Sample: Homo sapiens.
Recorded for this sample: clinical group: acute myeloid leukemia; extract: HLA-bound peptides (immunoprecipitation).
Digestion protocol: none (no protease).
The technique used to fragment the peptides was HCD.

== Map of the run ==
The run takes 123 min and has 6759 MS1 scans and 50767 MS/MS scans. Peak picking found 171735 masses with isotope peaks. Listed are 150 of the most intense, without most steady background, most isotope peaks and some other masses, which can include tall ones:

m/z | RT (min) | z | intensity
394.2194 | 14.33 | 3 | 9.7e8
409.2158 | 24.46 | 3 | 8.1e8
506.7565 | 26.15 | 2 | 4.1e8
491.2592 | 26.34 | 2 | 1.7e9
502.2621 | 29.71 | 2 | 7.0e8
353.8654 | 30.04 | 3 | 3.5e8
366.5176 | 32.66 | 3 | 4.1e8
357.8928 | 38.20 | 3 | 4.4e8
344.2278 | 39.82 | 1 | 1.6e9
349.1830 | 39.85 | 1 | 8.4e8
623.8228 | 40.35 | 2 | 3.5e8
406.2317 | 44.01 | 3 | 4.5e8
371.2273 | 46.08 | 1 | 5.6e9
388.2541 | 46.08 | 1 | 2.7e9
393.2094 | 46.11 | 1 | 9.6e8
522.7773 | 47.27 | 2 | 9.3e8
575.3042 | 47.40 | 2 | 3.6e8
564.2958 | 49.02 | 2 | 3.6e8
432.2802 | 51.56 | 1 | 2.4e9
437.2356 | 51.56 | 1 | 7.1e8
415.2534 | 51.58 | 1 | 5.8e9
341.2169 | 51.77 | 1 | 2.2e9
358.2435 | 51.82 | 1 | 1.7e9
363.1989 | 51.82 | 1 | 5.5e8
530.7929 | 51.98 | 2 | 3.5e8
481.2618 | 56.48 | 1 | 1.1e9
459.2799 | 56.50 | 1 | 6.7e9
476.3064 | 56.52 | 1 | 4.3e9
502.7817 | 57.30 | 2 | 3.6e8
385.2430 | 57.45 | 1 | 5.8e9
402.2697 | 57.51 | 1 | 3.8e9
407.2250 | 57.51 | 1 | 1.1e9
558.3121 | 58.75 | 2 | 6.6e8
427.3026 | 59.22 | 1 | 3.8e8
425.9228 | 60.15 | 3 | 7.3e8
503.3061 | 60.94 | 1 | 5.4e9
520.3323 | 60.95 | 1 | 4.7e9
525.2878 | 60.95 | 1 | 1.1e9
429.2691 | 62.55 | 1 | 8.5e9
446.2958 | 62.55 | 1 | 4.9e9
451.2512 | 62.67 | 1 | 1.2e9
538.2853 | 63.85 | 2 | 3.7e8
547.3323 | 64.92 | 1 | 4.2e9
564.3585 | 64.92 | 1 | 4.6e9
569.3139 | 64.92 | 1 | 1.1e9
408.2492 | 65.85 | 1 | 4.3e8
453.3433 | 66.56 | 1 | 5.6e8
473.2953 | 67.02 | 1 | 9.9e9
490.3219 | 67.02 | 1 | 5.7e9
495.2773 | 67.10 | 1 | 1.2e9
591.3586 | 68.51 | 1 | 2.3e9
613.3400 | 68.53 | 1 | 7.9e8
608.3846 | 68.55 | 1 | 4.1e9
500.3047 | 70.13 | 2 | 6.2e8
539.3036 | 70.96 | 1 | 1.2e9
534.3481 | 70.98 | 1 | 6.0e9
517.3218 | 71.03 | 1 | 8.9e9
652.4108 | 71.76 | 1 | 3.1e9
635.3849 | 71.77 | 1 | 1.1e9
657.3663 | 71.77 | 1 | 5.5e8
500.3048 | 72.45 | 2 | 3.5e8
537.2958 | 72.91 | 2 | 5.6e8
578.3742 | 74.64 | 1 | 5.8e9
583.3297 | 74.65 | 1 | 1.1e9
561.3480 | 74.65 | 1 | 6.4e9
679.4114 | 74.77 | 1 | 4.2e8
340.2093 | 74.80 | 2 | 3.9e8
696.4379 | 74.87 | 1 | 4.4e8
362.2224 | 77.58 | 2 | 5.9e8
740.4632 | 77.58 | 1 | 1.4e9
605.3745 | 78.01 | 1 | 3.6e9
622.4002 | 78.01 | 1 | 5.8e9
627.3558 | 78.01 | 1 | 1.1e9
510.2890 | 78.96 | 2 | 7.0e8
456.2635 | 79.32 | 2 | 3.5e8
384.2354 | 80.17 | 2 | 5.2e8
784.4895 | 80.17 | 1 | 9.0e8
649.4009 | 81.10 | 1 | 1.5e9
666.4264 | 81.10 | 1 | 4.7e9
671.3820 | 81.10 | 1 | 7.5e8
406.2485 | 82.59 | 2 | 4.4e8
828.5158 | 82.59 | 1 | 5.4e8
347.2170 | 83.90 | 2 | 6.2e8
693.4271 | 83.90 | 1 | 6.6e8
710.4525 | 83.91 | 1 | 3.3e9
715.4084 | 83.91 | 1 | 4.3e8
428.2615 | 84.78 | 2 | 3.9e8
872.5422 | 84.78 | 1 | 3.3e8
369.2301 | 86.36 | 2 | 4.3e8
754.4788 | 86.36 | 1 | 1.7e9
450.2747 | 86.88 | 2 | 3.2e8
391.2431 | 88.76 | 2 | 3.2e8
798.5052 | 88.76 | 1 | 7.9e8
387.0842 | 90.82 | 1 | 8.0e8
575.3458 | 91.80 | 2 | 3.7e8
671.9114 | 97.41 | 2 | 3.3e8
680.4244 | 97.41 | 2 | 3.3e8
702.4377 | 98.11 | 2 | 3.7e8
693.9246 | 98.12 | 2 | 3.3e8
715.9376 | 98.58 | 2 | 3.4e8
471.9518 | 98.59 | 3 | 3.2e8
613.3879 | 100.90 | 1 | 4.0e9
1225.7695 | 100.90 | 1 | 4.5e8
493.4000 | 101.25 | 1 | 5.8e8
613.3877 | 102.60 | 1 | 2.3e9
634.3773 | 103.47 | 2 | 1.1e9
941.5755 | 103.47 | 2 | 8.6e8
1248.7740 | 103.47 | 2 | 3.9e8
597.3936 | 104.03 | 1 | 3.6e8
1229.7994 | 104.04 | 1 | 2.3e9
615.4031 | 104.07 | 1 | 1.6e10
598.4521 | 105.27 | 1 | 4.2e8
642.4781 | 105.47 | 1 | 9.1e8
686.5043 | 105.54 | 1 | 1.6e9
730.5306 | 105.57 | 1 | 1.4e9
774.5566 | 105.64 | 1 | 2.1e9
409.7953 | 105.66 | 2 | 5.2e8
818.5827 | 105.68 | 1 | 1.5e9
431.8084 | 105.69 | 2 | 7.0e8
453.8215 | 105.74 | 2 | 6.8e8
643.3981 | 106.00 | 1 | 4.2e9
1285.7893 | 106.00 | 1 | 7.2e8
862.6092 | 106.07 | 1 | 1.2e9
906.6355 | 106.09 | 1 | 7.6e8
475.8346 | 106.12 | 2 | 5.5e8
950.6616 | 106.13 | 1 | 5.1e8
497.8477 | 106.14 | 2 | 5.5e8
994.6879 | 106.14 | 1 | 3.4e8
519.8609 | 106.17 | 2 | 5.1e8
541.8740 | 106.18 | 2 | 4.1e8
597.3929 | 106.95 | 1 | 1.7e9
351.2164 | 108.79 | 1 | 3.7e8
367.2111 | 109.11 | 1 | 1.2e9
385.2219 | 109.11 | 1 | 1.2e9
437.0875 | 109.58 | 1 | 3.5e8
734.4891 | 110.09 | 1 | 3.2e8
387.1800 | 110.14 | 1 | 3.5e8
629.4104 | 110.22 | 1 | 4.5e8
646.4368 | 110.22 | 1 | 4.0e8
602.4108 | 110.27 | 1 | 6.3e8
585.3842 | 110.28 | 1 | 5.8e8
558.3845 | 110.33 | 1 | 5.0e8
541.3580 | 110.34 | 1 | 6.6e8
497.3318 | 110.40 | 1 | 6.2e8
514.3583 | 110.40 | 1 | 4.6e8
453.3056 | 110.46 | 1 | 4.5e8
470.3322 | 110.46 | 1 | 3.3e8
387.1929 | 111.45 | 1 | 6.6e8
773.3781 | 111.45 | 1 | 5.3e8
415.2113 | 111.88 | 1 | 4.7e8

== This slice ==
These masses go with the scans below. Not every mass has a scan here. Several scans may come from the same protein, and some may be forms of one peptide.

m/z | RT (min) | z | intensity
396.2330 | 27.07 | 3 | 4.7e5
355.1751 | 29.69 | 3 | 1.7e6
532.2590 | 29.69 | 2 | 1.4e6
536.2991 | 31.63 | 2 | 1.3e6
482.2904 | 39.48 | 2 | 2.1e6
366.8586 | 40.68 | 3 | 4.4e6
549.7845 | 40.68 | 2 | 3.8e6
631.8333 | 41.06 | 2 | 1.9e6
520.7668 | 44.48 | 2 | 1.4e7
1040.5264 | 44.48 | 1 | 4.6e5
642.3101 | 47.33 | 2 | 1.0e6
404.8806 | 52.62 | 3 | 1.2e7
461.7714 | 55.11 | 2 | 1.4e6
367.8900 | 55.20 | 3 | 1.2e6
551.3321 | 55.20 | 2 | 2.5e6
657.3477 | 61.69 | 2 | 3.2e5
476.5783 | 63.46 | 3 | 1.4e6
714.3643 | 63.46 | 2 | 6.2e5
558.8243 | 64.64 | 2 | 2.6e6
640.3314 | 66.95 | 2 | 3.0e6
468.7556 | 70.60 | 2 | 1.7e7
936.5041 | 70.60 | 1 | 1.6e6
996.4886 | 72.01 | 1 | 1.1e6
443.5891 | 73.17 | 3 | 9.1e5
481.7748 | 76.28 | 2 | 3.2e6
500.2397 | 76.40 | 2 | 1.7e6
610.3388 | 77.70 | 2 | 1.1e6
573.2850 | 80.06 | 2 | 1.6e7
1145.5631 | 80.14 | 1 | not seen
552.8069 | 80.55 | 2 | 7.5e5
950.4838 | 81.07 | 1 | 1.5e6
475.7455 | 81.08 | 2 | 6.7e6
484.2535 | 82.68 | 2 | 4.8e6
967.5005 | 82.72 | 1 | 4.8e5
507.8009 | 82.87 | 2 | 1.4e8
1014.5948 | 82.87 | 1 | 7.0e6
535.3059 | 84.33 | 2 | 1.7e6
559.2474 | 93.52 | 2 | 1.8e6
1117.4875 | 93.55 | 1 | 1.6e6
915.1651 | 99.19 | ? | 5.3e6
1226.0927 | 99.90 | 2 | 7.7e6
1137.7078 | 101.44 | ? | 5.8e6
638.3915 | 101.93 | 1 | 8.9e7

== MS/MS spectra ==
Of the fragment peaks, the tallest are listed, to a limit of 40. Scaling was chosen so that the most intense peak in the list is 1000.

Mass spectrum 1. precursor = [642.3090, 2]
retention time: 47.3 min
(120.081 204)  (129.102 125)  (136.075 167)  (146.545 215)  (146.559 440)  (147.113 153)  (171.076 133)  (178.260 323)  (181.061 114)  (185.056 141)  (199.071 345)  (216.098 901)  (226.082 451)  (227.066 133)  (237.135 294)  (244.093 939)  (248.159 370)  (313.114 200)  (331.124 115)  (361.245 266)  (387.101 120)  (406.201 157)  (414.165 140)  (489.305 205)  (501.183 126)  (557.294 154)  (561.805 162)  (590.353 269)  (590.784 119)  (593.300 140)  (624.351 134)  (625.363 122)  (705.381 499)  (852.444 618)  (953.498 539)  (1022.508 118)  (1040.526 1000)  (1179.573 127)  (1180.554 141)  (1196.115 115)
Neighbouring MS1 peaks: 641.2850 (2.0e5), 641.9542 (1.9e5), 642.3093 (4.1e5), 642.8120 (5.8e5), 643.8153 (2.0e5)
Fragment assignments:
* 147.11 = y1 +K
* 248.16 = y2 +T
* 361.25 = y3 +I
* 489.31 = y4 +Q
* 590.35 = y5 +T
* 705.38 = y6 +D
* 852.44 = y7 +F
* 953.50 = y8 +T
* 1040.53 = y9 +S
* 244.09 = b2 +NE
* 331.12 = b3 +S
* 129.10 = y1-H2O
* 1022.51 = y9-H2O
* 226.08 = b2-H2O
* 227.07 = b2-NH3
* 313.11 = b3-H2O
* 414.17 = b4-H2O
* 216.10 = a2
* 120.08 = imm F
Ranked matches: {"NESTFDTQITK": "99%"}

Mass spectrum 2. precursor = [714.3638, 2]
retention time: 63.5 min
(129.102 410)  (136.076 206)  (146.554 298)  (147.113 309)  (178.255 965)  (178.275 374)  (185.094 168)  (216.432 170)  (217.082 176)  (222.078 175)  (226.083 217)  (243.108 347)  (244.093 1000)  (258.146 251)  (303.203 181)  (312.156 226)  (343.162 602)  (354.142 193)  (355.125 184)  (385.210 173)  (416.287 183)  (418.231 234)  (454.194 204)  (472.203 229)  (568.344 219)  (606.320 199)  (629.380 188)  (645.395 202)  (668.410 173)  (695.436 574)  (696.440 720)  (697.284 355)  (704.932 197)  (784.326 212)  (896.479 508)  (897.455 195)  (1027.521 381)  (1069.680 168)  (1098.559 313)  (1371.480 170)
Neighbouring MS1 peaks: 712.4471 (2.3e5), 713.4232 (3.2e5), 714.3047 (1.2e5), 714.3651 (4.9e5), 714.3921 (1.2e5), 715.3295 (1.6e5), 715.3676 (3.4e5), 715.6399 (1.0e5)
Fragment assignments:
* 147.11 = y1 +K
* 418.23 = y4 +AAE
* 896.48 = y8
* 1027.52 = y9 +M
* 1098.56 = y10 +A
* 606.32 = y11²⁺ +I
* 217.08 = b2 +ES
* 784.33 = b7
* 129.10 = y1-H2O
* 258.15 = y2-H2O
* 312.16 = b3-H2O
* 385.21 = IAAE internal
Ranked matches: {"ESIAMHDIIAAEK": "99%"}

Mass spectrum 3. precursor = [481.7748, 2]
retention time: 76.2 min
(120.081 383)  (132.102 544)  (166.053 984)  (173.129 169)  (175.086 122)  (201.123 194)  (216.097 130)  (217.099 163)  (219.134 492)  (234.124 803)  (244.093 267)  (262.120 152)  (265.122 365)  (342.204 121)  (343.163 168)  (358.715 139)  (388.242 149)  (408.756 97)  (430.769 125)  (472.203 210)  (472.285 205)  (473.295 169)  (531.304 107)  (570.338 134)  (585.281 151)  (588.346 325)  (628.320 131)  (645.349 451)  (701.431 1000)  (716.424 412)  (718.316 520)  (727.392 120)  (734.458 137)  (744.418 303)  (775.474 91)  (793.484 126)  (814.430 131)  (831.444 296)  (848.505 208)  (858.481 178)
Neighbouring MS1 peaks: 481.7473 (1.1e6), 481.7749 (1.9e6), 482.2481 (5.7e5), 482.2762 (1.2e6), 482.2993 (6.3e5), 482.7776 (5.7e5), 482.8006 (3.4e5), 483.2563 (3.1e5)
Fragment assignments:
* 132.10 = y1 +L
* 219.13 = y2 +S
* 588.35 = y5 +RNV
* 701.43 = y6 +L
* 848.51 = y7 +F
* 262.12 = b2 +NF
* 531.30 = b4 +LR
* 645.35 = b5 +N
* 744.42 = b6 +V
* 831.44 = b7 +S
* 201.12 = y2-H2O
* 570.34 = y5-H2O
* 628.32 = b5-NH3
* 727.39 = b6-NH3
* 814.43 = b7-NH3
* 234.12 = a2
* 716.42 = a6
* 120.08 = imm F
Ranked matches: {"NFLRNVSL": "99%"}

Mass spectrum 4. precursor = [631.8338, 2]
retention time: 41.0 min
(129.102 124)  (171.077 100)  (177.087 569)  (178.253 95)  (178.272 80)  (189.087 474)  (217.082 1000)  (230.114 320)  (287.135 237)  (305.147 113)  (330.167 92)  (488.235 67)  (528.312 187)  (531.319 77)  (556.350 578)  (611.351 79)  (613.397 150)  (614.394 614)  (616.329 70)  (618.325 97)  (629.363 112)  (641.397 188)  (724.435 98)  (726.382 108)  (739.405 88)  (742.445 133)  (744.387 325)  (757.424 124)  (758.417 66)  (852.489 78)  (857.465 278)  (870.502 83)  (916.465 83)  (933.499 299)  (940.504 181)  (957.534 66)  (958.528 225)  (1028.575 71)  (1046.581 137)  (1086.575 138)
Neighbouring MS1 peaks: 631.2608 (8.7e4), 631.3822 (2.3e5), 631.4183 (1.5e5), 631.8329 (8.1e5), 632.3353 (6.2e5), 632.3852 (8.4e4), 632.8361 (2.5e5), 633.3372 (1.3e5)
Fragment assignments:
* 177.09 = y2 +SA
* 305.15 = y3 +Q
* 933.50 = y9
* 1046.58 = y10 +I
* 217.08 = b2 +SE
* 330.17 = b3 +I
* 488.24 = b5 +GT
* 616.33 = b6 +K
* 744.39 = b7 +Q
* 857.47 = b8 +I
* 958.53 = b9 +T
* 1086.58 = b10 +Q
* 287.14 = y3-H2O
* 757.42 = y7-H2O
* 916.47 = y9-NH3
* 1028.58 = y10-H2O
* 726.38 = b7-H2O
* 940.50 = b9-H2O
* 189.09 = a2
* 230.11 = TQ internal
Ranked matches: {"SEIGTKQITQSA": "99%"}

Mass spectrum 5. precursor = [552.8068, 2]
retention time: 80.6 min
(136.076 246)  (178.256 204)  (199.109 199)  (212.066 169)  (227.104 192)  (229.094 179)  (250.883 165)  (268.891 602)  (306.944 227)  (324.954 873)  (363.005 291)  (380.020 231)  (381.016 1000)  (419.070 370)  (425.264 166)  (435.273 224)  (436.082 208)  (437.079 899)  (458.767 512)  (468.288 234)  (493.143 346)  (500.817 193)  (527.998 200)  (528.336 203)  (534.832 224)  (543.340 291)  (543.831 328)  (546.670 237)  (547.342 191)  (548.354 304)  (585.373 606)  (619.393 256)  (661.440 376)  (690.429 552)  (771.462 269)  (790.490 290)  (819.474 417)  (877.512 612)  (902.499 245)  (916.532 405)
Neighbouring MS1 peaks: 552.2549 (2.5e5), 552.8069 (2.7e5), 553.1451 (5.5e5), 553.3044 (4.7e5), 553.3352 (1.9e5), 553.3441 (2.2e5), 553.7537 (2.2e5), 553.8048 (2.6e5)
Fragment assignments:
* 619.39 = y5
* 690.43 = y6 +A
* 819.47 = y7 +E
* 916.53 = y8 +P
* 458.77 = y8²⁺
Ranked matches: {"TSPEAFLALR": "90%"}

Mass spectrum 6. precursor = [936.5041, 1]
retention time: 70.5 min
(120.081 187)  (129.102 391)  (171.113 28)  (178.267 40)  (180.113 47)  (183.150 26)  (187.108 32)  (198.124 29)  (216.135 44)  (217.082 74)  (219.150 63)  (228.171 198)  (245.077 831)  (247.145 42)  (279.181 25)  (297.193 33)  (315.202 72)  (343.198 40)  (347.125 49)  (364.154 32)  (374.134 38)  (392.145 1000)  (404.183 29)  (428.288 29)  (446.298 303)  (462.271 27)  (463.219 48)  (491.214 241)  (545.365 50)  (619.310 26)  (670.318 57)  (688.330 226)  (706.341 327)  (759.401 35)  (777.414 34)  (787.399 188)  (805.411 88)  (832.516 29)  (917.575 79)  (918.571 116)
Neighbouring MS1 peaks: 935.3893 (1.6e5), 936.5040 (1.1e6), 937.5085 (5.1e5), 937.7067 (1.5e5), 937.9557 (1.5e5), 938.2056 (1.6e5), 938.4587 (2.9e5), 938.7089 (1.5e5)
Fragment assignments:
* 446.30 = y4
* 545.37 = y5 +V
* 245.08 = b2 +DE
* 392.15 = b3 +F
* 491.21 = b4 +V
* 619.31 = b5 +K
* 706.34 = b6 +S
* 805.41 = b7 +V
* 428.29 = y4-H2O
* 688.33 = b6-H2O
* 787.40 = b7-H2O
* 217.08 = a2
* 364.15 = a3
* 463.22 = a4
* 777.41 = a7
* 187.11 = SV internal
* 198.12 = KS-H2O internal
* 216.14 = KS internal
* 219.15 = FV-CO internal
* 228.17 = VK internal
* 247.15 = FV internal
* 297.19 = VKS-H2O internal
* 315.20 = VKS internal
* 462.27 = FVKS internal
* 120.08 = imm F
Ranked matches: {"DEFVKSVL": "99%"}

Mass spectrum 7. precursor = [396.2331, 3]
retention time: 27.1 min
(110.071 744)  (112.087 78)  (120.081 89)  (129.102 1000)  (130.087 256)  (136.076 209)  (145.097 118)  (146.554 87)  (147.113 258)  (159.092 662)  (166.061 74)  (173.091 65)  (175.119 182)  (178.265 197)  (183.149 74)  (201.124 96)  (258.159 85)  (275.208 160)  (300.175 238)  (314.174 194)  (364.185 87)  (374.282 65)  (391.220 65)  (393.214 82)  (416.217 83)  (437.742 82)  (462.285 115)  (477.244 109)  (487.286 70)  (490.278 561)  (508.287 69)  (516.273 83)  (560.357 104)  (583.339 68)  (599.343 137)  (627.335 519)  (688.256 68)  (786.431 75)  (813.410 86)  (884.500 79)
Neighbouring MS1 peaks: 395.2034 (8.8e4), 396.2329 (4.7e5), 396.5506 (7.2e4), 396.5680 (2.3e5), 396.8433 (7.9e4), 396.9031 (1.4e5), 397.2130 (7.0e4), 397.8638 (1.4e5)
Fragment assignments:
* 147.11 = y1 +K
* 275.21 = y2 +K
* 374.28 = y3 +V
* 560.36 = y4 +W
* 490.28 = b4
* 627.34 = b5 +H
* 314.17 = b5²⁺
* 813.41 = b6 +W
* 129.10 = y1-H2O
* 130.09 = y1-NH3
* 462.29 = a4
* 599.34 = a5
* 110.07 = imm H
* 112.09 = imm R-NH3
* 136.08 = imm Y
* 159.09 = imm W
Ranked matches: {"RIYGHWVKK": "50%", "RLYGHWVKK": "50%"}

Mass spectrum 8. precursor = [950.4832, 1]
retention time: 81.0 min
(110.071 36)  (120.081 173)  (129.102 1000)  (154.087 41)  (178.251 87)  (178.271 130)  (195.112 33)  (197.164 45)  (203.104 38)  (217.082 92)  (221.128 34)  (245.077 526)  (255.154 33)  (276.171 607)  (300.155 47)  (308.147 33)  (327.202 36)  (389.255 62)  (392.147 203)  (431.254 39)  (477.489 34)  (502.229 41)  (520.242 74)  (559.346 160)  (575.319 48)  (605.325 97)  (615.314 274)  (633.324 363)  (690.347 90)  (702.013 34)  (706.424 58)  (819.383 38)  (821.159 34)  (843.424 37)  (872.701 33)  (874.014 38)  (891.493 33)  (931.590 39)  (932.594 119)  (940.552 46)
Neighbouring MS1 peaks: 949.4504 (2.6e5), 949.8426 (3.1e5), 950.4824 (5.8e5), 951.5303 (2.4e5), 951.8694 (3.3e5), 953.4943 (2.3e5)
Fragment assignments:
* 431.25 = y4
* 559.35 = y5 +K
* 706.42 = y6 +F
* 245.08 = b2 +DE
* 392.15 = b3 +F
* 520.24 = b4 +K
* 633.32 = b5 +I
* 690.35 = b6 +G
* 819.38 = b7 +E
* 300.16 = y3-H2O
* 502.23 = b4-H2O
* 615.31 = b5-H2O
* 217.08 = a2
* 276.17 = FK internal
* 389.26 = FKI internal
* 120.08 = imm F
Ranked matches: {"DEFKIGEL": "99%"}

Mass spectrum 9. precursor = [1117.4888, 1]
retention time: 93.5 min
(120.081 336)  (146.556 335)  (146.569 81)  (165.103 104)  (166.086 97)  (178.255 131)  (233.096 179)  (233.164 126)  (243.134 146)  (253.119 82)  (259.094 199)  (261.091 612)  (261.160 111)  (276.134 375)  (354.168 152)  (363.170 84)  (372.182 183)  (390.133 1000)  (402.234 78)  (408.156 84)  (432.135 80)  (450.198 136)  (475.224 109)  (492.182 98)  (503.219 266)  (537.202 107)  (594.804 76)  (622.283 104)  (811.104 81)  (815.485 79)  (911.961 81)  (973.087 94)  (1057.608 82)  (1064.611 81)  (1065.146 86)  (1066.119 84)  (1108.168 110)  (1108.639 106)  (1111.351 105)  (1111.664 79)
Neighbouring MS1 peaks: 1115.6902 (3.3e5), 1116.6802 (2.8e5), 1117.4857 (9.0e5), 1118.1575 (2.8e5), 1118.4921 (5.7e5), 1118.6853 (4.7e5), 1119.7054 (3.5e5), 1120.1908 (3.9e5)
Fragment assignments:
* 166.09 = y1 +F
* 253.12 = y2 +S
* 261.09 = b2 +ME
* 390.13 = b3 +E
* 503.22 = b4 +L
* 450.20 = y4-H2O
* 233.10 = a2
* 475.22 = a4
* 233.16 = LF-CO internal
* 243.13 = EL internal
* 259.09 = EE internal
* 261.16 = LF internal
* 276.13 = FQ internal
* 363.17 = FQS internal
* 120.08 = imm F
Ranked matches: {"MEELFQSSF": "99%"}

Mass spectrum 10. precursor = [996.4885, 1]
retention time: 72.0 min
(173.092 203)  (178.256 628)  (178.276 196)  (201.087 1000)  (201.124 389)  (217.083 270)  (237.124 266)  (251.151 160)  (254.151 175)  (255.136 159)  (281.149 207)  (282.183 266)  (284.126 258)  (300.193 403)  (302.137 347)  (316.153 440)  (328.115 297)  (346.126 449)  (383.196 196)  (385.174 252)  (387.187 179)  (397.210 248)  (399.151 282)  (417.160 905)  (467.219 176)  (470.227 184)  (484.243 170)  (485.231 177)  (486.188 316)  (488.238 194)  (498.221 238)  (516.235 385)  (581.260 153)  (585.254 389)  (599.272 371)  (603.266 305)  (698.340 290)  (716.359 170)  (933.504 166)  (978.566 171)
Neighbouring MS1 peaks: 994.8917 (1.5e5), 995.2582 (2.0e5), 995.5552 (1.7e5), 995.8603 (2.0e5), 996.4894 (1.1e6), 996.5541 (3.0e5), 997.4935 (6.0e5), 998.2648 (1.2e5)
Fragment assignments:
* 281.15 = y2 +VY
* 201.09 = b2 +AE
* 302.14 = b3 +T
* 417.16 = b4 +D
* 516.24 = b5 +V
* 603.27 = b6 +S
* 716.36 = b7 +L
* 399.15 = b4-H2O
* 498.22 = b5-H2O
* 585.25 = b6-H2O
* 698.34 = b7-H2O
* 173.09 = a2
* 488.24 = a5
* 282.18 = VSL-H2O internal
* 300.19 = VSL internal
* 316.15 = TDV internal
* 328.12 = ETD-H2O internal
* 346.13 = ETD internal
Ranked matches: {"AETDVSLVY": "99%"}

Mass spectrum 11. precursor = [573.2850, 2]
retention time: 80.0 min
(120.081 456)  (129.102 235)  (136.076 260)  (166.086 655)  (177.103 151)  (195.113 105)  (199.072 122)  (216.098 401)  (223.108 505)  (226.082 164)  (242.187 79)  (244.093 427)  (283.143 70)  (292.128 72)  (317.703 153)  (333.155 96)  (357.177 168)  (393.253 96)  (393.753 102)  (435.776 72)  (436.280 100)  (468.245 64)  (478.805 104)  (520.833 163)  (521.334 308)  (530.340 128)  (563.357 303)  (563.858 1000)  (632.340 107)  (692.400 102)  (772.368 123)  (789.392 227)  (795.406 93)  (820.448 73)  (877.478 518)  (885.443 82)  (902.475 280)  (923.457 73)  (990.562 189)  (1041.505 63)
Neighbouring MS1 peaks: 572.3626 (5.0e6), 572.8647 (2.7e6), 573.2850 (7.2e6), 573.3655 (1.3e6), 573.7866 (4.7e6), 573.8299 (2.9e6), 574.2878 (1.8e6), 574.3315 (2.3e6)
Fragment assignments:
* 166.09 = y1 +F
* 223.11 = y2 +G
* 789.39 = y6
* 902.48 = y7 +L
* 244.09 = b2 +NE
* 357.18 = b3 +L
* 632.34 = b5 +KF
* 795.41 = b6 +Y
* 923.46 = b7 +Q
* 333.16 = y3-H2O
* 772.37 = y6-NH3
* 885.44 = y7-NH3
* 226.08 = b2-H2O
* 468.25 = b4-NH3
* 216.10 = a2
* 242.19 = LK internal
* 292.13 = YQ internal
* 120.08 = imm F
* 136.08 = imm Y
Ranked matches: {"NELKFYQGF": "99%"}

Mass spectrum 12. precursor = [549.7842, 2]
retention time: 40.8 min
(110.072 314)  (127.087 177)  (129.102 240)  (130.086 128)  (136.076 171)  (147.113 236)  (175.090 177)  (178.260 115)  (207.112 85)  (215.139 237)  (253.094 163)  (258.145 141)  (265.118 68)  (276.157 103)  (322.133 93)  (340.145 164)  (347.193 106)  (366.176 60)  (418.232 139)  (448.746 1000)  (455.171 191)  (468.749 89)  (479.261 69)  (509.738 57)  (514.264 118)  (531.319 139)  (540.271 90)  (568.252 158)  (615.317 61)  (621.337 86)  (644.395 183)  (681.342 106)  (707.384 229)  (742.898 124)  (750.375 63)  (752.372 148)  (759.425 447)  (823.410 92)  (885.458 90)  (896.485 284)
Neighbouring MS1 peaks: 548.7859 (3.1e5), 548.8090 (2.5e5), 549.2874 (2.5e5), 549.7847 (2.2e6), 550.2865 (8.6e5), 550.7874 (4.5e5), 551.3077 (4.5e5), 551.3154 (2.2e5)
Against scan 2, this peptide measures about 329.16 Da lighter. Recurring here: scan 2's y1, y4 and y8. Moved by the same mass: scan 2's b7 to 455.17 (b4 here).
Fragment assignments:
* 147.11 = y1 +K
* 276.16 = y2 +E
* 347.19 = y3 +A
* 418.23 = y4 +A
* 531.32 = y5 +I
* 644.40 = y6 +I
* 759.43 = y7 +D
* 896.49 = y8 +H
* 448.75 = y8²⁺
* 514.26 = y9²⁺ +M
* 340.15 = b3 +AMH
* 455.17 = b4 +D
* 568.25 = b5 +I
* 681.34 = b6 +I
* 752.37 = b7 +A
* 823.41 = b8 +A
* 129.10 = y1-H2O
* 130.09 = y1-NH3
* 258.15 = y2-H2O
* 322.13 = b3-H2O
* 175.09 = a2
* 253.09 = HD internal
* 366.18 = HDI internal
* 479.26 = HDII internal
* 110.07 = imm H
Ranked matches: {"AMHDIIAAEK": "99%"}

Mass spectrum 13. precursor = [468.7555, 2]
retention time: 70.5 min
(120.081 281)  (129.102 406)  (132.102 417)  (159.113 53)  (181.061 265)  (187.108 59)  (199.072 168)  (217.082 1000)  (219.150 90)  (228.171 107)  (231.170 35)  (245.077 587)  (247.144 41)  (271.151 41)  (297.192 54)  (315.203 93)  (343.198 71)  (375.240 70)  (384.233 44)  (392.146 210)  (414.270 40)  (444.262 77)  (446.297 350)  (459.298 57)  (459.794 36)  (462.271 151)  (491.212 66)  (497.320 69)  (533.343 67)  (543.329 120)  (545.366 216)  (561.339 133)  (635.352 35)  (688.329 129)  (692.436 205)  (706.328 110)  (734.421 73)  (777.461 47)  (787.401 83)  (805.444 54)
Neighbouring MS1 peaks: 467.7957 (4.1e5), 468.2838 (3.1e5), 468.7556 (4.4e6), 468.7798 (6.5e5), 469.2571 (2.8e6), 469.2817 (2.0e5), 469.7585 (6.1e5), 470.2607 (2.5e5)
Same neutral mass as scan 6, at another charge and at about the same time. Recurring here: scan 6's b2, b3, b4, y4 and y5.
Fragment assignments:
* 132.10 = y1 +L
* 231.17 = y2 +V
* 446.30 = y4 +KS
* 545.37 = y5 +V
* 692.44 = y6 +F
* 245.08 = b2 +DE
* 392.15 = b3 +F
* 491.21 = b4 +V
* 688.33 = b6-H2O
* 787.40 = b7-H2O
* 217.08 = a2
* 159.11 = SV-CO internal
* 187.11 = SV internal
* 219.15 = FV-CO internal
* 228.17 = VK internal
* 247.14 = FV internal
* 297.19 = VKS-H2O internal
* 315.20 = VKS internal
* 375.24 = FVK internal
* 414.27 = VKSV internal
* 462.27 = FVKS internal
* 120.08 = imm F
Ranked matches: {"DEFVKSVL": "95%"}

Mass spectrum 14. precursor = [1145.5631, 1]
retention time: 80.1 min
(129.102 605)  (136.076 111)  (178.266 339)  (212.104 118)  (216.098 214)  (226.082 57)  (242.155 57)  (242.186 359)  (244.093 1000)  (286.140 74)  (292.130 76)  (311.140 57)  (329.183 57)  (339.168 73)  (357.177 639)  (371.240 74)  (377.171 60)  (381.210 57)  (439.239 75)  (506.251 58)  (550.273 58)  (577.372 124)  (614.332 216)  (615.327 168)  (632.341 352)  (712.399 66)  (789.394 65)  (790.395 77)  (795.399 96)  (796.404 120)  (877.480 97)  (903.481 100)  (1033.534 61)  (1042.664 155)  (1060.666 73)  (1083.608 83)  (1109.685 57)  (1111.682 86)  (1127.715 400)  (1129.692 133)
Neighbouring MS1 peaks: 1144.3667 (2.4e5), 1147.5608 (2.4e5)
Same neutral mass as scan 11, in a different charge state and at about the same time. Shared peaks include that scan's b2, b3, b5, b6 and y6.
Fragment assignments:
* 789.39 = y6
* 244.09 = b2 +NE
* 357.18 = b3 +L
* 632.34 = b5 +KF
* 795.40 = b6 +Y
* 614.33 = b5-H2O
* 216.10 = a2
* 329.18 = a3
* 242.19 = LK internal
* 292.13 = YQ internal
* 311.14 = FY internal
* 136.08 = imm Y
Ranked matches: {"NELKFYQGF": "98%"}

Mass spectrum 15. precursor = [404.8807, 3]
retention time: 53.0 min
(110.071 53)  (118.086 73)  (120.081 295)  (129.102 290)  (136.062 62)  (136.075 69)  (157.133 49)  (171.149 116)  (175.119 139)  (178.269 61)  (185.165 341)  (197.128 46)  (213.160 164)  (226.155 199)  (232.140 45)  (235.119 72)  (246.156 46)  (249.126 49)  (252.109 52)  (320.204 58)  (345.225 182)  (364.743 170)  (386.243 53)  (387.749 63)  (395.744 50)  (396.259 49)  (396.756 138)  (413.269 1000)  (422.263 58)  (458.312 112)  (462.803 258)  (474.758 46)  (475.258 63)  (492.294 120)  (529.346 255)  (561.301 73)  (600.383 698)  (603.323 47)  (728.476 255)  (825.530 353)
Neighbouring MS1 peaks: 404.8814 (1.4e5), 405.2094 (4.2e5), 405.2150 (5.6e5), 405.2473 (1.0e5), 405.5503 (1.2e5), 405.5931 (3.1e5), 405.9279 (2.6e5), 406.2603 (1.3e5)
Fragment assignments: nothing assigned
Ranked matches: no reliable match

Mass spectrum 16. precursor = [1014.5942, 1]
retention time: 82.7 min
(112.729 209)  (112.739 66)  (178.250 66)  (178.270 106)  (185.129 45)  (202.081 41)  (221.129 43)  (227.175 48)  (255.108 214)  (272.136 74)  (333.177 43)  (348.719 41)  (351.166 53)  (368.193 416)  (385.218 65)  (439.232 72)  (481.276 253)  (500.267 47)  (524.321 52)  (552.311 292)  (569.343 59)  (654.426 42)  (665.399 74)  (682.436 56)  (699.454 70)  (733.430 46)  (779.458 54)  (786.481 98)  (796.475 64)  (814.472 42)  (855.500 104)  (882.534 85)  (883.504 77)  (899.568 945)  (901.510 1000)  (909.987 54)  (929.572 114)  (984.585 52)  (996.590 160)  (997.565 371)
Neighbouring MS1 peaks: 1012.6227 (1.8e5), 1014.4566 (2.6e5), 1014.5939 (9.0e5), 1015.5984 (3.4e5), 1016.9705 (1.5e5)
Fragment assignments:
* 333.18 = y3 +NSL
* 899.57 = y8
* 272.14 = b2 +DR
* 385.22 = b3 +L
* 569.34 = b5 +LA
* 682.44 = b6 +L
* 796.48 = b7 +N
* 883.50 = b8 +S
* 500.27 = y5-NH3
* 882.53 = y8-NH3
* 481.28 = b4-NH3
* 552.31 = b5-NH3
* 665.40 = b6-NH3
* 996.59 = p-H2O
* 997.57 = p-NH3
* 185.13 = LA internal
* 202.08 = NS internal
* 227.18 = LL internal
Ranked matches: {"DRLLALNSL": "99%"}

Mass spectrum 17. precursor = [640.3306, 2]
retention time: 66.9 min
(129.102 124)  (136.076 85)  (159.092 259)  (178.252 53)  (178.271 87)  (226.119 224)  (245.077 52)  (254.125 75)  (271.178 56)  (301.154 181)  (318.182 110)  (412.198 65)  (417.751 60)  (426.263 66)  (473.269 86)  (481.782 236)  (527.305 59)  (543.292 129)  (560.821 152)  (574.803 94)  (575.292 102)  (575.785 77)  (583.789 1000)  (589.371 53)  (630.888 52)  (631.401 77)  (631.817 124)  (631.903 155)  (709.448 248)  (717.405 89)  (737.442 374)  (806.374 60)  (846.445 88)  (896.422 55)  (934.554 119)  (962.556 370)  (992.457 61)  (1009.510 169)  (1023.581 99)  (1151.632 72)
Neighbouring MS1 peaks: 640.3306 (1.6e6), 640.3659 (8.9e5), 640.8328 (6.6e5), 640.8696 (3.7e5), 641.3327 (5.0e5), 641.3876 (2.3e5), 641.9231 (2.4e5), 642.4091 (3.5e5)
Fragment assignments:
* 717.41 = y6
* 846.45 = y7 +E
* 1009.51 = y8 +Y
* 806.37 = b7
* 992.46 = b8 +W
* 271.18 = y2-NH3
* 254.13 = b2-NH3
* 631.82 = p-NH3²⁺
* 136.08 = imm Y
* 159.09 = imm W
Ranked matches: {"NRYESVGWRL": "99%"}

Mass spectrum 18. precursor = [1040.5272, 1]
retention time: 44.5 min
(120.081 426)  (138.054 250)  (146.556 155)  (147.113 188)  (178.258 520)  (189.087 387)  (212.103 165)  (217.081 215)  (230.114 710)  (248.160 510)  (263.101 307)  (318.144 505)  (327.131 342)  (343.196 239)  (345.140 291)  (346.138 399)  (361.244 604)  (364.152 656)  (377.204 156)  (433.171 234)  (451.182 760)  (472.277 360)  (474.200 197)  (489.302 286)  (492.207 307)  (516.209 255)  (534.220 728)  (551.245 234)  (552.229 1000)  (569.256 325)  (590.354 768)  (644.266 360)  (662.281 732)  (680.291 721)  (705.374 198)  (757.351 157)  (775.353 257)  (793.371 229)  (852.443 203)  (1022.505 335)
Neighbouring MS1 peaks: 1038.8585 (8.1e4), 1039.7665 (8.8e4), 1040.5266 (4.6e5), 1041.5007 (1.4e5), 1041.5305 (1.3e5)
Against scan 1, the neutral mass is about 243.08 Da lighter. The peaks in common include that scan's y1, y2, y3, y4, y5, y6 and y7.
Fragment assignments:
* 147.11 = y1 +K
* 248.16 = y2 +T
* 361.24 = y3 +I
* 489.30 = y4 +Q
* 590.35 = y5 +T
* 705.37 = y6 +D
* 852.44 = y7 +F
* 189.09 = b2 +ST
* 451.18 = b4 +FD
* 552.23 = b5 +T
* 680.29 = b6 +Q
* 793.37 = b7 +I
* 472.28 = y4-NH3
* 433.17 = b4-H2O
* 534.22 = b5-H2O
* 662.28 = b6-H2O
* 1022.51 = p-H2O
* 212.10 = TQ-H2O internal
* 217.08 = DT internal
* 230.11 = TQ internal
* 263.10 = FD internal
* 327.13 = DTQ-H2O internal
* 343.20 = TQI internal
* 345.14 = DTQ internal
* 346.14 = TFD-H2O internal
* 364.15 = TFD internal
* 492.21 = FDTQ internal
* 120.08 = imm F
Ranked matches: {"STFDTQITK": "99%"}

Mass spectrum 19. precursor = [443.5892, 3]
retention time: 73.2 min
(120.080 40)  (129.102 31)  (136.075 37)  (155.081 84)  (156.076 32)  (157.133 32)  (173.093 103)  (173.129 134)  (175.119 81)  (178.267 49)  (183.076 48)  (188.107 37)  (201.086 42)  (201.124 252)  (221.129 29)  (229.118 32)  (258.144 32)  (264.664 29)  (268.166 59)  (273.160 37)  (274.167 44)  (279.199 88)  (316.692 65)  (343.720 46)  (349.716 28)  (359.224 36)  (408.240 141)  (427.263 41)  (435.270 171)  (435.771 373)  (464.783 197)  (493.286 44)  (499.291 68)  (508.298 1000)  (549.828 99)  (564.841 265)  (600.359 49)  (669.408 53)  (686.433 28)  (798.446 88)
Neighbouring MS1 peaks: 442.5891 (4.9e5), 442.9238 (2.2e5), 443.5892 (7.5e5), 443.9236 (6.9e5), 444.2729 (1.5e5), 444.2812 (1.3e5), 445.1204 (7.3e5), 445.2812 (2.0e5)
Fragment assignments:
* 175.12 = y1 +R
* 279.20 = y4²⁺ +IRI
* 686.43 = y5 +E
* 343.72 = y5²⁺
* 408.24 = y6²⁺ +E
* 464.78 = y7²⁺ +L
* 508.30 = y8²⁺ +S
* 564.84 = y9²⁺ +I
* 600.36 = y10²⁺ +A
* 201.09 = b2 +EA
* 669.41 = y5-NH3
* 798.45 = y6-NH3
* 499.29 = y8-H2O²⁺
* 183.08 = b2-H2O
* 173.09 = a2
* 173.13 = IS-CO internal
* 201.12 = IS internal
Ranked matches: {"EAISLEEIRIR": "99%"}

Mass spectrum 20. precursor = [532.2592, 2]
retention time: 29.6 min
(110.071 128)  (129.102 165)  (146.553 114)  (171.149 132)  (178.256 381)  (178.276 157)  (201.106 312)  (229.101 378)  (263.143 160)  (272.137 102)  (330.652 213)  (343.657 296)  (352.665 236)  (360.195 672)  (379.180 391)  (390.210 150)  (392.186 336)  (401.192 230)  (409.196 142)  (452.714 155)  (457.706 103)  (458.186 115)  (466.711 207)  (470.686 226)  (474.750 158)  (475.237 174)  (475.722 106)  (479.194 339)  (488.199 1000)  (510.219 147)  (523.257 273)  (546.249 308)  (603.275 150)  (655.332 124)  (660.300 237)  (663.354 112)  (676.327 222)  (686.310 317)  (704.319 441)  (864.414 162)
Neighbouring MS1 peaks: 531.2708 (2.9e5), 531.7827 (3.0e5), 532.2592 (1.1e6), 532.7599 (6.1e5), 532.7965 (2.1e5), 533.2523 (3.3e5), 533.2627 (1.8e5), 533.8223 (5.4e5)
Fragment assignments:
* 263.14 = y2 +ML
* 360.20 = y3 +P
* 655.33 = y6 +HGT
* 474.75 = y8²⁺ +RH
* 272.14 = b2 +DR
* 409.20 = b3 +H
* 546.25 = b4 +H
* 603.28 = b5 +G
* 704.32 = b6 +T
* 352.67 = b6²⁺
* 401.19 = b7²⁺ +P
* 466.71 = b8²⁺ +M
* 686.31 = b6-H2O
* 343.66 = b6-H2O²⁺
* 392.19 = b7-H2O²⁺
* 457.71 = b8-H2O²⁺
* 676.33 = a6
* 523.26 = p-H2O²⁺
* 201.11 = PM-CO internal
* 229.10 = PM internal
* 110.07 = imm H
Ranked matches: {"DRHHGTPML": "99%"}

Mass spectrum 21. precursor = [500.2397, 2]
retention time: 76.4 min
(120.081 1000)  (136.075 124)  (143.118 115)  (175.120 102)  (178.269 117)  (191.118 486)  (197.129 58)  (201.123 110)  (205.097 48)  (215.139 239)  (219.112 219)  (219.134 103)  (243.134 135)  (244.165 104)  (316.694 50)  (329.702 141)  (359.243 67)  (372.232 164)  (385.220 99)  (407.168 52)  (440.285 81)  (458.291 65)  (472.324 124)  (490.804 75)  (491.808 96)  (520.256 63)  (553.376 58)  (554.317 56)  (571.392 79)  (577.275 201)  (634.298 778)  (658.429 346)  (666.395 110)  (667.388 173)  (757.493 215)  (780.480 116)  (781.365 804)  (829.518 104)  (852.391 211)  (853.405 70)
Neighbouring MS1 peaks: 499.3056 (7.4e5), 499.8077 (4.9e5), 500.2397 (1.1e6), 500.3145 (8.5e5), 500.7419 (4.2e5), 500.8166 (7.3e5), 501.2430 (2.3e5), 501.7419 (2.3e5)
Fragment assignments:
* 175.12 = y1 +R
* 407.17 = y3 +CE
* 520.26 = y4 +L
* 577.28 = y5 +G
* 634.30 = y6 +G
* 781.37 = y7 +F
* 852.39 = y8 +A
* 219.11 = b2 +FA
* 191.12 = a2
* 205.10 = FG internal
* 120.08 = imm F
Ranked matches: {"FAFGGLCER": "99%"}

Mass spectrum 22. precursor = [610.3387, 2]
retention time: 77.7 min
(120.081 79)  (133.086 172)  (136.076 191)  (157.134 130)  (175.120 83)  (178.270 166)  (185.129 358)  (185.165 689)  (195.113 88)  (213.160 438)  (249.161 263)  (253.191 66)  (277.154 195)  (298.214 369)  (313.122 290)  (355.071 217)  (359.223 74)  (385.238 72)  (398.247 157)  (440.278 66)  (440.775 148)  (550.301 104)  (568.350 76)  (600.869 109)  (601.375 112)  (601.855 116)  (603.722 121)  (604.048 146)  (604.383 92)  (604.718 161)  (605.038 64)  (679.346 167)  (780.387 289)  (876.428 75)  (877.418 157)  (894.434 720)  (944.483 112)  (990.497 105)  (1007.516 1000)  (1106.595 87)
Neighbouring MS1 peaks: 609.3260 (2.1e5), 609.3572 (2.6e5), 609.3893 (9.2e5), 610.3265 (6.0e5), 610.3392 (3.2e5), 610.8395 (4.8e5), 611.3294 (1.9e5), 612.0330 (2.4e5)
Fragment assignments:
* 175.12 = y1 +R
* 550.30 = y4 +EVF
* 679.35 = y5 +E
* 780.39 = y6 +T
* 894.43 = y7 +N
* 1007.52 = y8 +I
* 1106.60 = y9 +V
* 213.16 = b2 +LV
* 440.28 = b4 +IN
* 876.43 = y7-H2O
* 877.42 = y7-NH3
* 990.50 = y8-NH3
* 185.17 = a2
* 120.08 = imm F
Ranked matches: {"LVINTEEVFR": "99%"}

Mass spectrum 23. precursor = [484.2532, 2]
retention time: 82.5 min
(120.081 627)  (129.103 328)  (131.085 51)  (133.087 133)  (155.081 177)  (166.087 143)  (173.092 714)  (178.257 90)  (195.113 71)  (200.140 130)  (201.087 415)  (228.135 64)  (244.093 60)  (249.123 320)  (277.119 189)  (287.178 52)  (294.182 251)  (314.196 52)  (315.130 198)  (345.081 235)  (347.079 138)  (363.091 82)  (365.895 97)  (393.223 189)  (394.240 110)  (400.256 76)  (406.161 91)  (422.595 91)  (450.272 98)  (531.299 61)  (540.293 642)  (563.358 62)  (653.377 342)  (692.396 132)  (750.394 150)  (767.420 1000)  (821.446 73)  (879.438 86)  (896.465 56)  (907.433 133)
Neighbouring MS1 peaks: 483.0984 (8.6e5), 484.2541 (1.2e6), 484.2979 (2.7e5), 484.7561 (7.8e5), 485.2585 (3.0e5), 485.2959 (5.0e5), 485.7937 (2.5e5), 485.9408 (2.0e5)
Fragment assignments:
* 166.09 = y1 +F
* 393.22 = y3 +RA
* 540.29 = y4 +F
* 653.38 = y5 +L
* 767.42 = y6 +N
* 896.47 = y7 +E
* 201.09 = b2 +AE
* 315.13 = b3 +N
* 750.39 = y6-NH3
* 879.44 = y7-NH3
* 173.09 = a2
* 200.14 = NL-CO internal
* 228.14 = NL internal
* 244.09 = EN internal
* 120.08 = imm F
Ranked matches: {"AENLFRAF": "99%"}

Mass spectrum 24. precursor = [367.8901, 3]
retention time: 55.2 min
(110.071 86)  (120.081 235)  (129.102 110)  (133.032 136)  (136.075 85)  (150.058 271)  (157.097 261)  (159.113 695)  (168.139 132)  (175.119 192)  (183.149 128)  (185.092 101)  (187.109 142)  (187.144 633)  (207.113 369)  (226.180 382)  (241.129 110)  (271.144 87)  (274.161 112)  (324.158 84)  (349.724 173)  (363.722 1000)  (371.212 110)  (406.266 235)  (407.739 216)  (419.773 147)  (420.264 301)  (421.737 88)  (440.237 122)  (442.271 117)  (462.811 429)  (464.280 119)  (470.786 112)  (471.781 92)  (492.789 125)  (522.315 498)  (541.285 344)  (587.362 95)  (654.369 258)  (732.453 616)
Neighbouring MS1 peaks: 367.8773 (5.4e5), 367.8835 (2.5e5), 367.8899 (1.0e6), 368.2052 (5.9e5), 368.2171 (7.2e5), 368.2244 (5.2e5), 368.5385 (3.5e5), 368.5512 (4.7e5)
Fragment assignments:
* 150.06 = y1 +M
* 442.27 = b4
* 363.72 = b6²⁺ +QR
* 420.26 = b7²⁺ +L
* 241.13 = b2-NH3
Ranked matches: {"TRLAQRLIM": "98%"}

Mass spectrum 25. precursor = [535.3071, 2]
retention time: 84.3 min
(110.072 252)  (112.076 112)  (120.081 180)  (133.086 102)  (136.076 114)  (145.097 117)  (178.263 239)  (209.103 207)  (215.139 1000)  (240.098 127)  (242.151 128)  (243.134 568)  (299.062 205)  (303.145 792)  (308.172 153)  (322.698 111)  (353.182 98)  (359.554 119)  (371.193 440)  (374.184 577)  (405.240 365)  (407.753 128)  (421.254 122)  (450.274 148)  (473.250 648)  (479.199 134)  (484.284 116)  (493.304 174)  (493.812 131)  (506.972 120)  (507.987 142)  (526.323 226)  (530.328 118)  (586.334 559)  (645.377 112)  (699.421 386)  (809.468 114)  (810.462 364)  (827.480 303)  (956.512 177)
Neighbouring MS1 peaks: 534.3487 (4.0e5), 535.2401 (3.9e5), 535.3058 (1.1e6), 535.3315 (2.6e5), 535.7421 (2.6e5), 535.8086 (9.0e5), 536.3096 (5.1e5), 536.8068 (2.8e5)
Fragment assignments:
* 303.15 = y2 +HF
* 374.18 = y3 +A
* 473.25 = y4 +V
* 586.33 = y5 +I
* 699.42 = y6 +L
* 827.48 = y7 +Q
* 956.51 = y8 +E
* 243.13 = b2 +LE
* 371.19 = b3 +Q
* 484.28 = b4 +L
* 810.46 = y7-NH3
* 353.18 = b3-H2O
* 215.14 = a2
* 209.10 = AH internal
* 242.15 = QL internal
* 308.17 = VAH internal
* 421.25 = IVAH internal
* 110.07 = imm H
* 120.08 = imm F
Ranked matches: {"LEQLIVAHF": "99%"}

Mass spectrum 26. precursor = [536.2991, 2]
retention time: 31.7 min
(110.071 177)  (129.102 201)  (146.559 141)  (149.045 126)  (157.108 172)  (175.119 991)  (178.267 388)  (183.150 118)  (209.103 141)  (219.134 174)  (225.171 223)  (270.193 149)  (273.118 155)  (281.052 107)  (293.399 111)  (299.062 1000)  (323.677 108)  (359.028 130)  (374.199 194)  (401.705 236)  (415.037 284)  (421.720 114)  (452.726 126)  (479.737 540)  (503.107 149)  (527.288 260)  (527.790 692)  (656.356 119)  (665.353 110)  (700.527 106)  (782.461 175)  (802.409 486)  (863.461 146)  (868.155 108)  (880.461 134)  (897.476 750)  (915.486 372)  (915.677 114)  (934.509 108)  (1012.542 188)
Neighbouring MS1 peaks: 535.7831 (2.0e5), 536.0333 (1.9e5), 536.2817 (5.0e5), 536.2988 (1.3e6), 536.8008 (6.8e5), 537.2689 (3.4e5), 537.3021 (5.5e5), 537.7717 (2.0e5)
Fragment assignments:
* 175.12 = y1 +R
* 802.41 = y7
* 401.71 = y7²⁺
* 915.49 = y8 +L
* 270.19 = b2 +RL
* 782.46 = b7
* 897.48 = b8 +D
* 157.11 = y1-H2O
* 273.12 = y2-NH3
* 880.46 = b8-NH3
* 527.29 = p-H2O²⁺
* 527.79 = p-NH3²⁺
Ranked matches: {"RLPSNTLDR": "99%"}

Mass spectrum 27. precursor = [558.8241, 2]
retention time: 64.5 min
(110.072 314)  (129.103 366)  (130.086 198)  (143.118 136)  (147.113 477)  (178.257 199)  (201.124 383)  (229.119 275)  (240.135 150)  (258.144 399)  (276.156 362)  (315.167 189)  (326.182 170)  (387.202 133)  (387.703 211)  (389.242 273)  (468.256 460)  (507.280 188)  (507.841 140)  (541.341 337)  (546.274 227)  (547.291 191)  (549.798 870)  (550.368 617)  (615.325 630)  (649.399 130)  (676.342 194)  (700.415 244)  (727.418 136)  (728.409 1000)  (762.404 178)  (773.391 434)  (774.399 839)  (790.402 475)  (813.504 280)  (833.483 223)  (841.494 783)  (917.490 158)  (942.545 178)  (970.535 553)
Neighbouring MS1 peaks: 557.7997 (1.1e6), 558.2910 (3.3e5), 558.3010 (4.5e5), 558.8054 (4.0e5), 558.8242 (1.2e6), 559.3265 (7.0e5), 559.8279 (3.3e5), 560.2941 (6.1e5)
Fragment assignments:
* 147.11 = y1 +K
* 276.16 = y2 +E
* 389.24 = y3 +L
* 649.40 = y5 +FI
* 468.26 = b4
* 615.33 = b5 +F
* 728.41 = b6 +I
* 841.49 = b7 +L
* 970.54 = b8 +E
* 129.10 = y1-H2O
* 130.09 = y1-NH3
* 258.14 = y2-H2O
* 700.42 = a6
* 813.50 = a7
* 942.55 = a8
Ranked matches: {"RVPDFILEK": "95%"}

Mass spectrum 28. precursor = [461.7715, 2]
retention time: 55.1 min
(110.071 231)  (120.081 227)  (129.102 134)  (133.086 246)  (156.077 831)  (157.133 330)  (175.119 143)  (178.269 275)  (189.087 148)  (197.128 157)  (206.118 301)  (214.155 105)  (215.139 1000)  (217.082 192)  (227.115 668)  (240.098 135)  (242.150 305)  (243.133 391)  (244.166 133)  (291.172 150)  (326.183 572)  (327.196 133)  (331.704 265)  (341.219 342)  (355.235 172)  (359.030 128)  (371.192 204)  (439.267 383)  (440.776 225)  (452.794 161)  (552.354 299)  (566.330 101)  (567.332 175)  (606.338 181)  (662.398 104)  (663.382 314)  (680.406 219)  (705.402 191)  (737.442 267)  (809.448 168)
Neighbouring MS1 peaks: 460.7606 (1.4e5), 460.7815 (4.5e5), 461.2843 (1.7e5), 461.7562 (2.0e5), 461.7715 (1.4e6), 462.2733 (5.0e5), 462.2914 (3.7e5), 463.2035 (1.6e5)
Against scan 25, the neutral mass is about 147.07 Da lighter. Shared peaks include that scan's b2 and b3. Moved by the same mass: that scan's y2 to 156.08 (y1 here), y3 to 227.12 (y2 here), y4 to 326.18 (y3 here), y5 to 439.27 (y4 here), y6 to 552.35 (y5 here).
Fragment assignments:
* 156.08 = y1 +H
* 227.12 = y2 +A
* 326.18 = y3 +V
* 439.27 = y4 +I
* 552.35 = y5 +L
* 680.41 = y6 +Q
* 809.45 = y7 +E
* 243.13 = b2 +LE
* 371.19 = b3 +Q
* 663.38 = y6-NH3
* 215.14 = a2
* 214.16 = QL-CO internal
* 242.15 = QL internal
* 355.24 = QLI internal
* 110.07 = imm H
Ranked matches: {"LEQLIVAH": "99%"}

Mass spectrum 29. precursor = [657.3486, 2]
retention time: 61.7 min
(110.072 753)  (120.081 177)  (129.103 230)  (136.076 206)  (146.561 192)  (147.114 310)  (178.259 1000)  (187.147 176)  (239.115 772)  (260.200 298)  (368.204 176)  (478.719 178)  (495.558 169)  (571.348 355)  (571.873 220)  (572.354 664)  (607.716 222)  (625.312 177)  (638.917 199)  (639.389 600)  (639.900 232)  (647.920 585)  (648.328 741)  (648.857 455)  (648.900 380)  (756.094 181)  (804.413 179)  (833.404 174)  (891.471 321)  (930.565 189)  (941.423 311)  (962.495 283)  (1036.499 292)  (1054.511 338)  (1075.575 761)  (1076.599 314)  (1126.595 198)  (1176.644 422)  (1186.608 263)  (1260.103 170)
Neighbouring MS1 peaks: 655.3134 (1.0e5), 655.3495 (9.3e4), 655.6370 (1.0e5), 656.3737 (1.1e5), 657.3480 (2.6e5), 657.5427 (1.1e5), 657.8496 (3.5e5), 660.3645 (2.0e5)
Fragment assignments:
* 147.11 = y1 +K
* 260.20 = y2 +L
* 648.33 = y6
* 891.47 = y9 +SGV
* 962.50 = y10 +A
* 1075.58 = y11 +I
* 1176.64 = y12 +T
* 239.12 = b2 +HT
* 941.42 = b10
* 1054.51 = b11 +L
* 129.10 = y1-H2O
* 1036.50 = b11-H2O
* 110.07 = imm H
Ranked matches: {"HTIASGVDCGLLK": "99%"}

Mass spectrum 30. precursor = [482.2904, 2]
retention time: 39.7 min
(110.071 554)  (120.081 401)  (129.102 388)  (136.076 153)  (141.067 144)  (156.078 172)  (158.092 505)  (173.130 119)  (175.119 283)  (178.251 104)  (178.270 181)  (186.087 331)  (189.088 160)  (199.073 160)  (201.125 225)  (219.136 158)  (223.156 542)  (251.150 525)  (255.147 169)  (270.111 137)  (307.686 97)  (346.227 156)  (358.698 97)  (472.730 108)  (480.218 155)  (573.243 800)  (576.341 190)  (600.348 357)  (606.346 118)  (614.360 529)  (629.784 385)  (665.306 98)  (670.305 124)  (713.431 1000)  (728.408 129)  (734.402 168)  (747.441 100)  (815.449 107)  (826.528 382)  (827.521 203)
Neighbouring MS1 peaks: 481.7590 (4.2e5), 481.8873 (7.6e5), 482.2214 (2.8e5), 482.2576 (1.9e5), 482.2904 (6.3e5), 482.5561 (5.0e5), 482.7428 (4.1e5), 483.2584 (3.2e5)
Fragment assignments:
* 175.12 = y1 +R
* 600.35 = y6
* 713.43 = y7 +I
* 826.53 = y8 +L
* 251.15 = b2 +HL
* 158.09 = y1-NH3
* 255.15 = y2-NH3
* 346.23 = b3-H2O
* 223.16 = a2
* 110.07 = imm H
Ranked matches: {"HLITAGVPR": "85%", "HLLVATPGR": "15%"}

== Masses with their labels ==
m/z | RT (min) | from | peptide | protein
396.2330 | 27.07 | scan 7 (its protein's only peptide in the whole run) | RIYGHWVKK (I or L uncertain) | PHKG1 (or a close relative) (rests on one peptide)
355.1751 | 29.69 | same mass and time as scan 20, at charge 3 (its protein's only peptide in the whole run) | DRHHGTPML | ADISSP (rests on one peptide)
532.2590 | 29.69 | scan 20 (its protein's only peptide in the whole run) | DRHHGTPML | ADISSP (rests on one peptide)
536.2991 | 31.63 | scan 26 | RLPSNTLDR | PRKDC
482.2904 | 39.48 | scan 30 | HLITAGVPR | ARHGAP11A
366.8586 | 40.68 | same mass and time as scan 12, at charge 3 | AMHDIIAAEK | PRKDC
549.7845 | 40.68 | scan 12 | AMHDIIAAEK | PRKDC
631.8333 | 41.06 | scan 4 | SEIGTKQITQSA | PRKDC
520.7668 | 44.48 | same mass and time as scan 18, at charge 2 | STFDTQITK | PRKDC
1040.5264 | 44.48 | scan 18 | STFDTQITK | PRKDC
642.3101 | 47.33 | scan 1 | NESTFDTQITK | PRKDC
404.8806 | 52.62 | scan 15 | unknown | -
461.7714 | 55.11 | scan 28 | LEQLIVAH | PRKDC
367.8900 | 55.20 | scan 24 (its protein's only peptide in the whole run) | TRLAQRLIM | SCAP (rests on one peptide)
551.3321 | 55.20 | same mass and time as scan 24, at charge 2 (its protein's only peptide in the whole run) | TRLAQRLIM | SCAP (rests on one peptide)
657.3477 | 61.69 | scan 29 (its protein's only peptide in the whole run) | HTIASGVDCGLLK | SAPCD2 (rests on one peptide)
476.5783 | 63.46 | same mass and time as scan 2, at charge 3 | ESIAMHDIIAAEK | PRKDC
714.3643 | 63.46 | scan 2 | ESIAMHDIIAAEK | PRKDC
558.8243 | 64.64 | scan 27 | RVPDFILEK | ARHGAP11A
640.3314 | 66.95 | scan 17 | NRYESVGWRL | ARHGAP11A
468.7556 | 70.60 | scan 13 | DEFVKSVL | PRKDC
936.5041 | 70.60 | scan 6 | DEFVKSVL | PRKDC
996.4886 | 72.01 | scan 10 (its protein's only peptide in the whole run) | AETDVSLVY | MEGF8 (rests on one peptide)
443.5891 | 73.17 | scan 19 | EAISLEEIRIR | PRKDC
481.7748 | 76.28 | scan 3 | NFLRNVSL | ARHGAP11A (or a close relative)
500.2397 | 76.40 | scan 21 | FAFGGLCER | PRKDC
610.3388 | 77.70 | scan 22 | LVINTEEVFR | PRKDC
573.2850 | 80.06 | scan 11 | NELKFYQGF | PRKDC
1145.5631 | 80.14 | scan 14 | NELKFYQGF | PRKDC
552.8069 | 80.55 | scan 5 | TSPEAFLALR | PRKDC
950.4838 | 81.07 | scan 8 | DEFKIGEL | PRKDC
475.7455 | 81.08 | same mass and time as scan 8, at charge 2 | DEFKIGEL | PRKDC
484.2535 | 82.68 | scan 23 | AENLFRAF | PRKDC
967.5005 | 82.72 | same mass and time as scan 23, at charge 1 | AENLFRAF | PRKDC
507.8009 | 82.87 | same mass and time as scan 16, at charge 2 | DRLLALNSL | PRKDC
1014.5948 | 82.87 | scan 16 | DRLLALNSL | PRKDC
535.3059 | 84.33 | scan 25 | LEQLIVAHF | PRKDC
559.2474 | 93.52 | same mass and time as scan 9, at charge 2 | MEELFQSSF | PRKDC
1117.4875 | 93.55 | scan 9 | MEELFQSSF | PRKDC
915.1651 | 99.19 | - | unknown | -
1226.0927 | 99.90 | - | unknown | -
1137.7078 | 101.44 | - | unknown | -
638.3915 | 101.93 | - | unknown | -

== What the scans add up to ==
- Scans 1, 2, 4, 5, 6, 8, 9, 11, 12, 13, 14, 16, 18, 19, 21, 22, 23, 25, 26 and 28: 18 peptides of DNA-dependent protein kinase catalytic subunit (PRKDC, P78527). These scans cover residues 145-152, 193-200, 566-573, 844-854, 1299-1311, 1519-1527, 1714-1722, 1774-1782, 1859-1869, 1957-1965, 2149-2158, 2530-2545, 2945-2956 and 3892-3901 of its 4128 residues.
- Scans 3, 17, 27 and 30: 4 peptides of Rho GTPase-activating protein 11A (ARHGAP11A, Q6P4F7). These scans cover residues 176-183, 240-248, 392-400 and 455-464 of its 1023 residues. 1 of the peptides could also come from a close relative.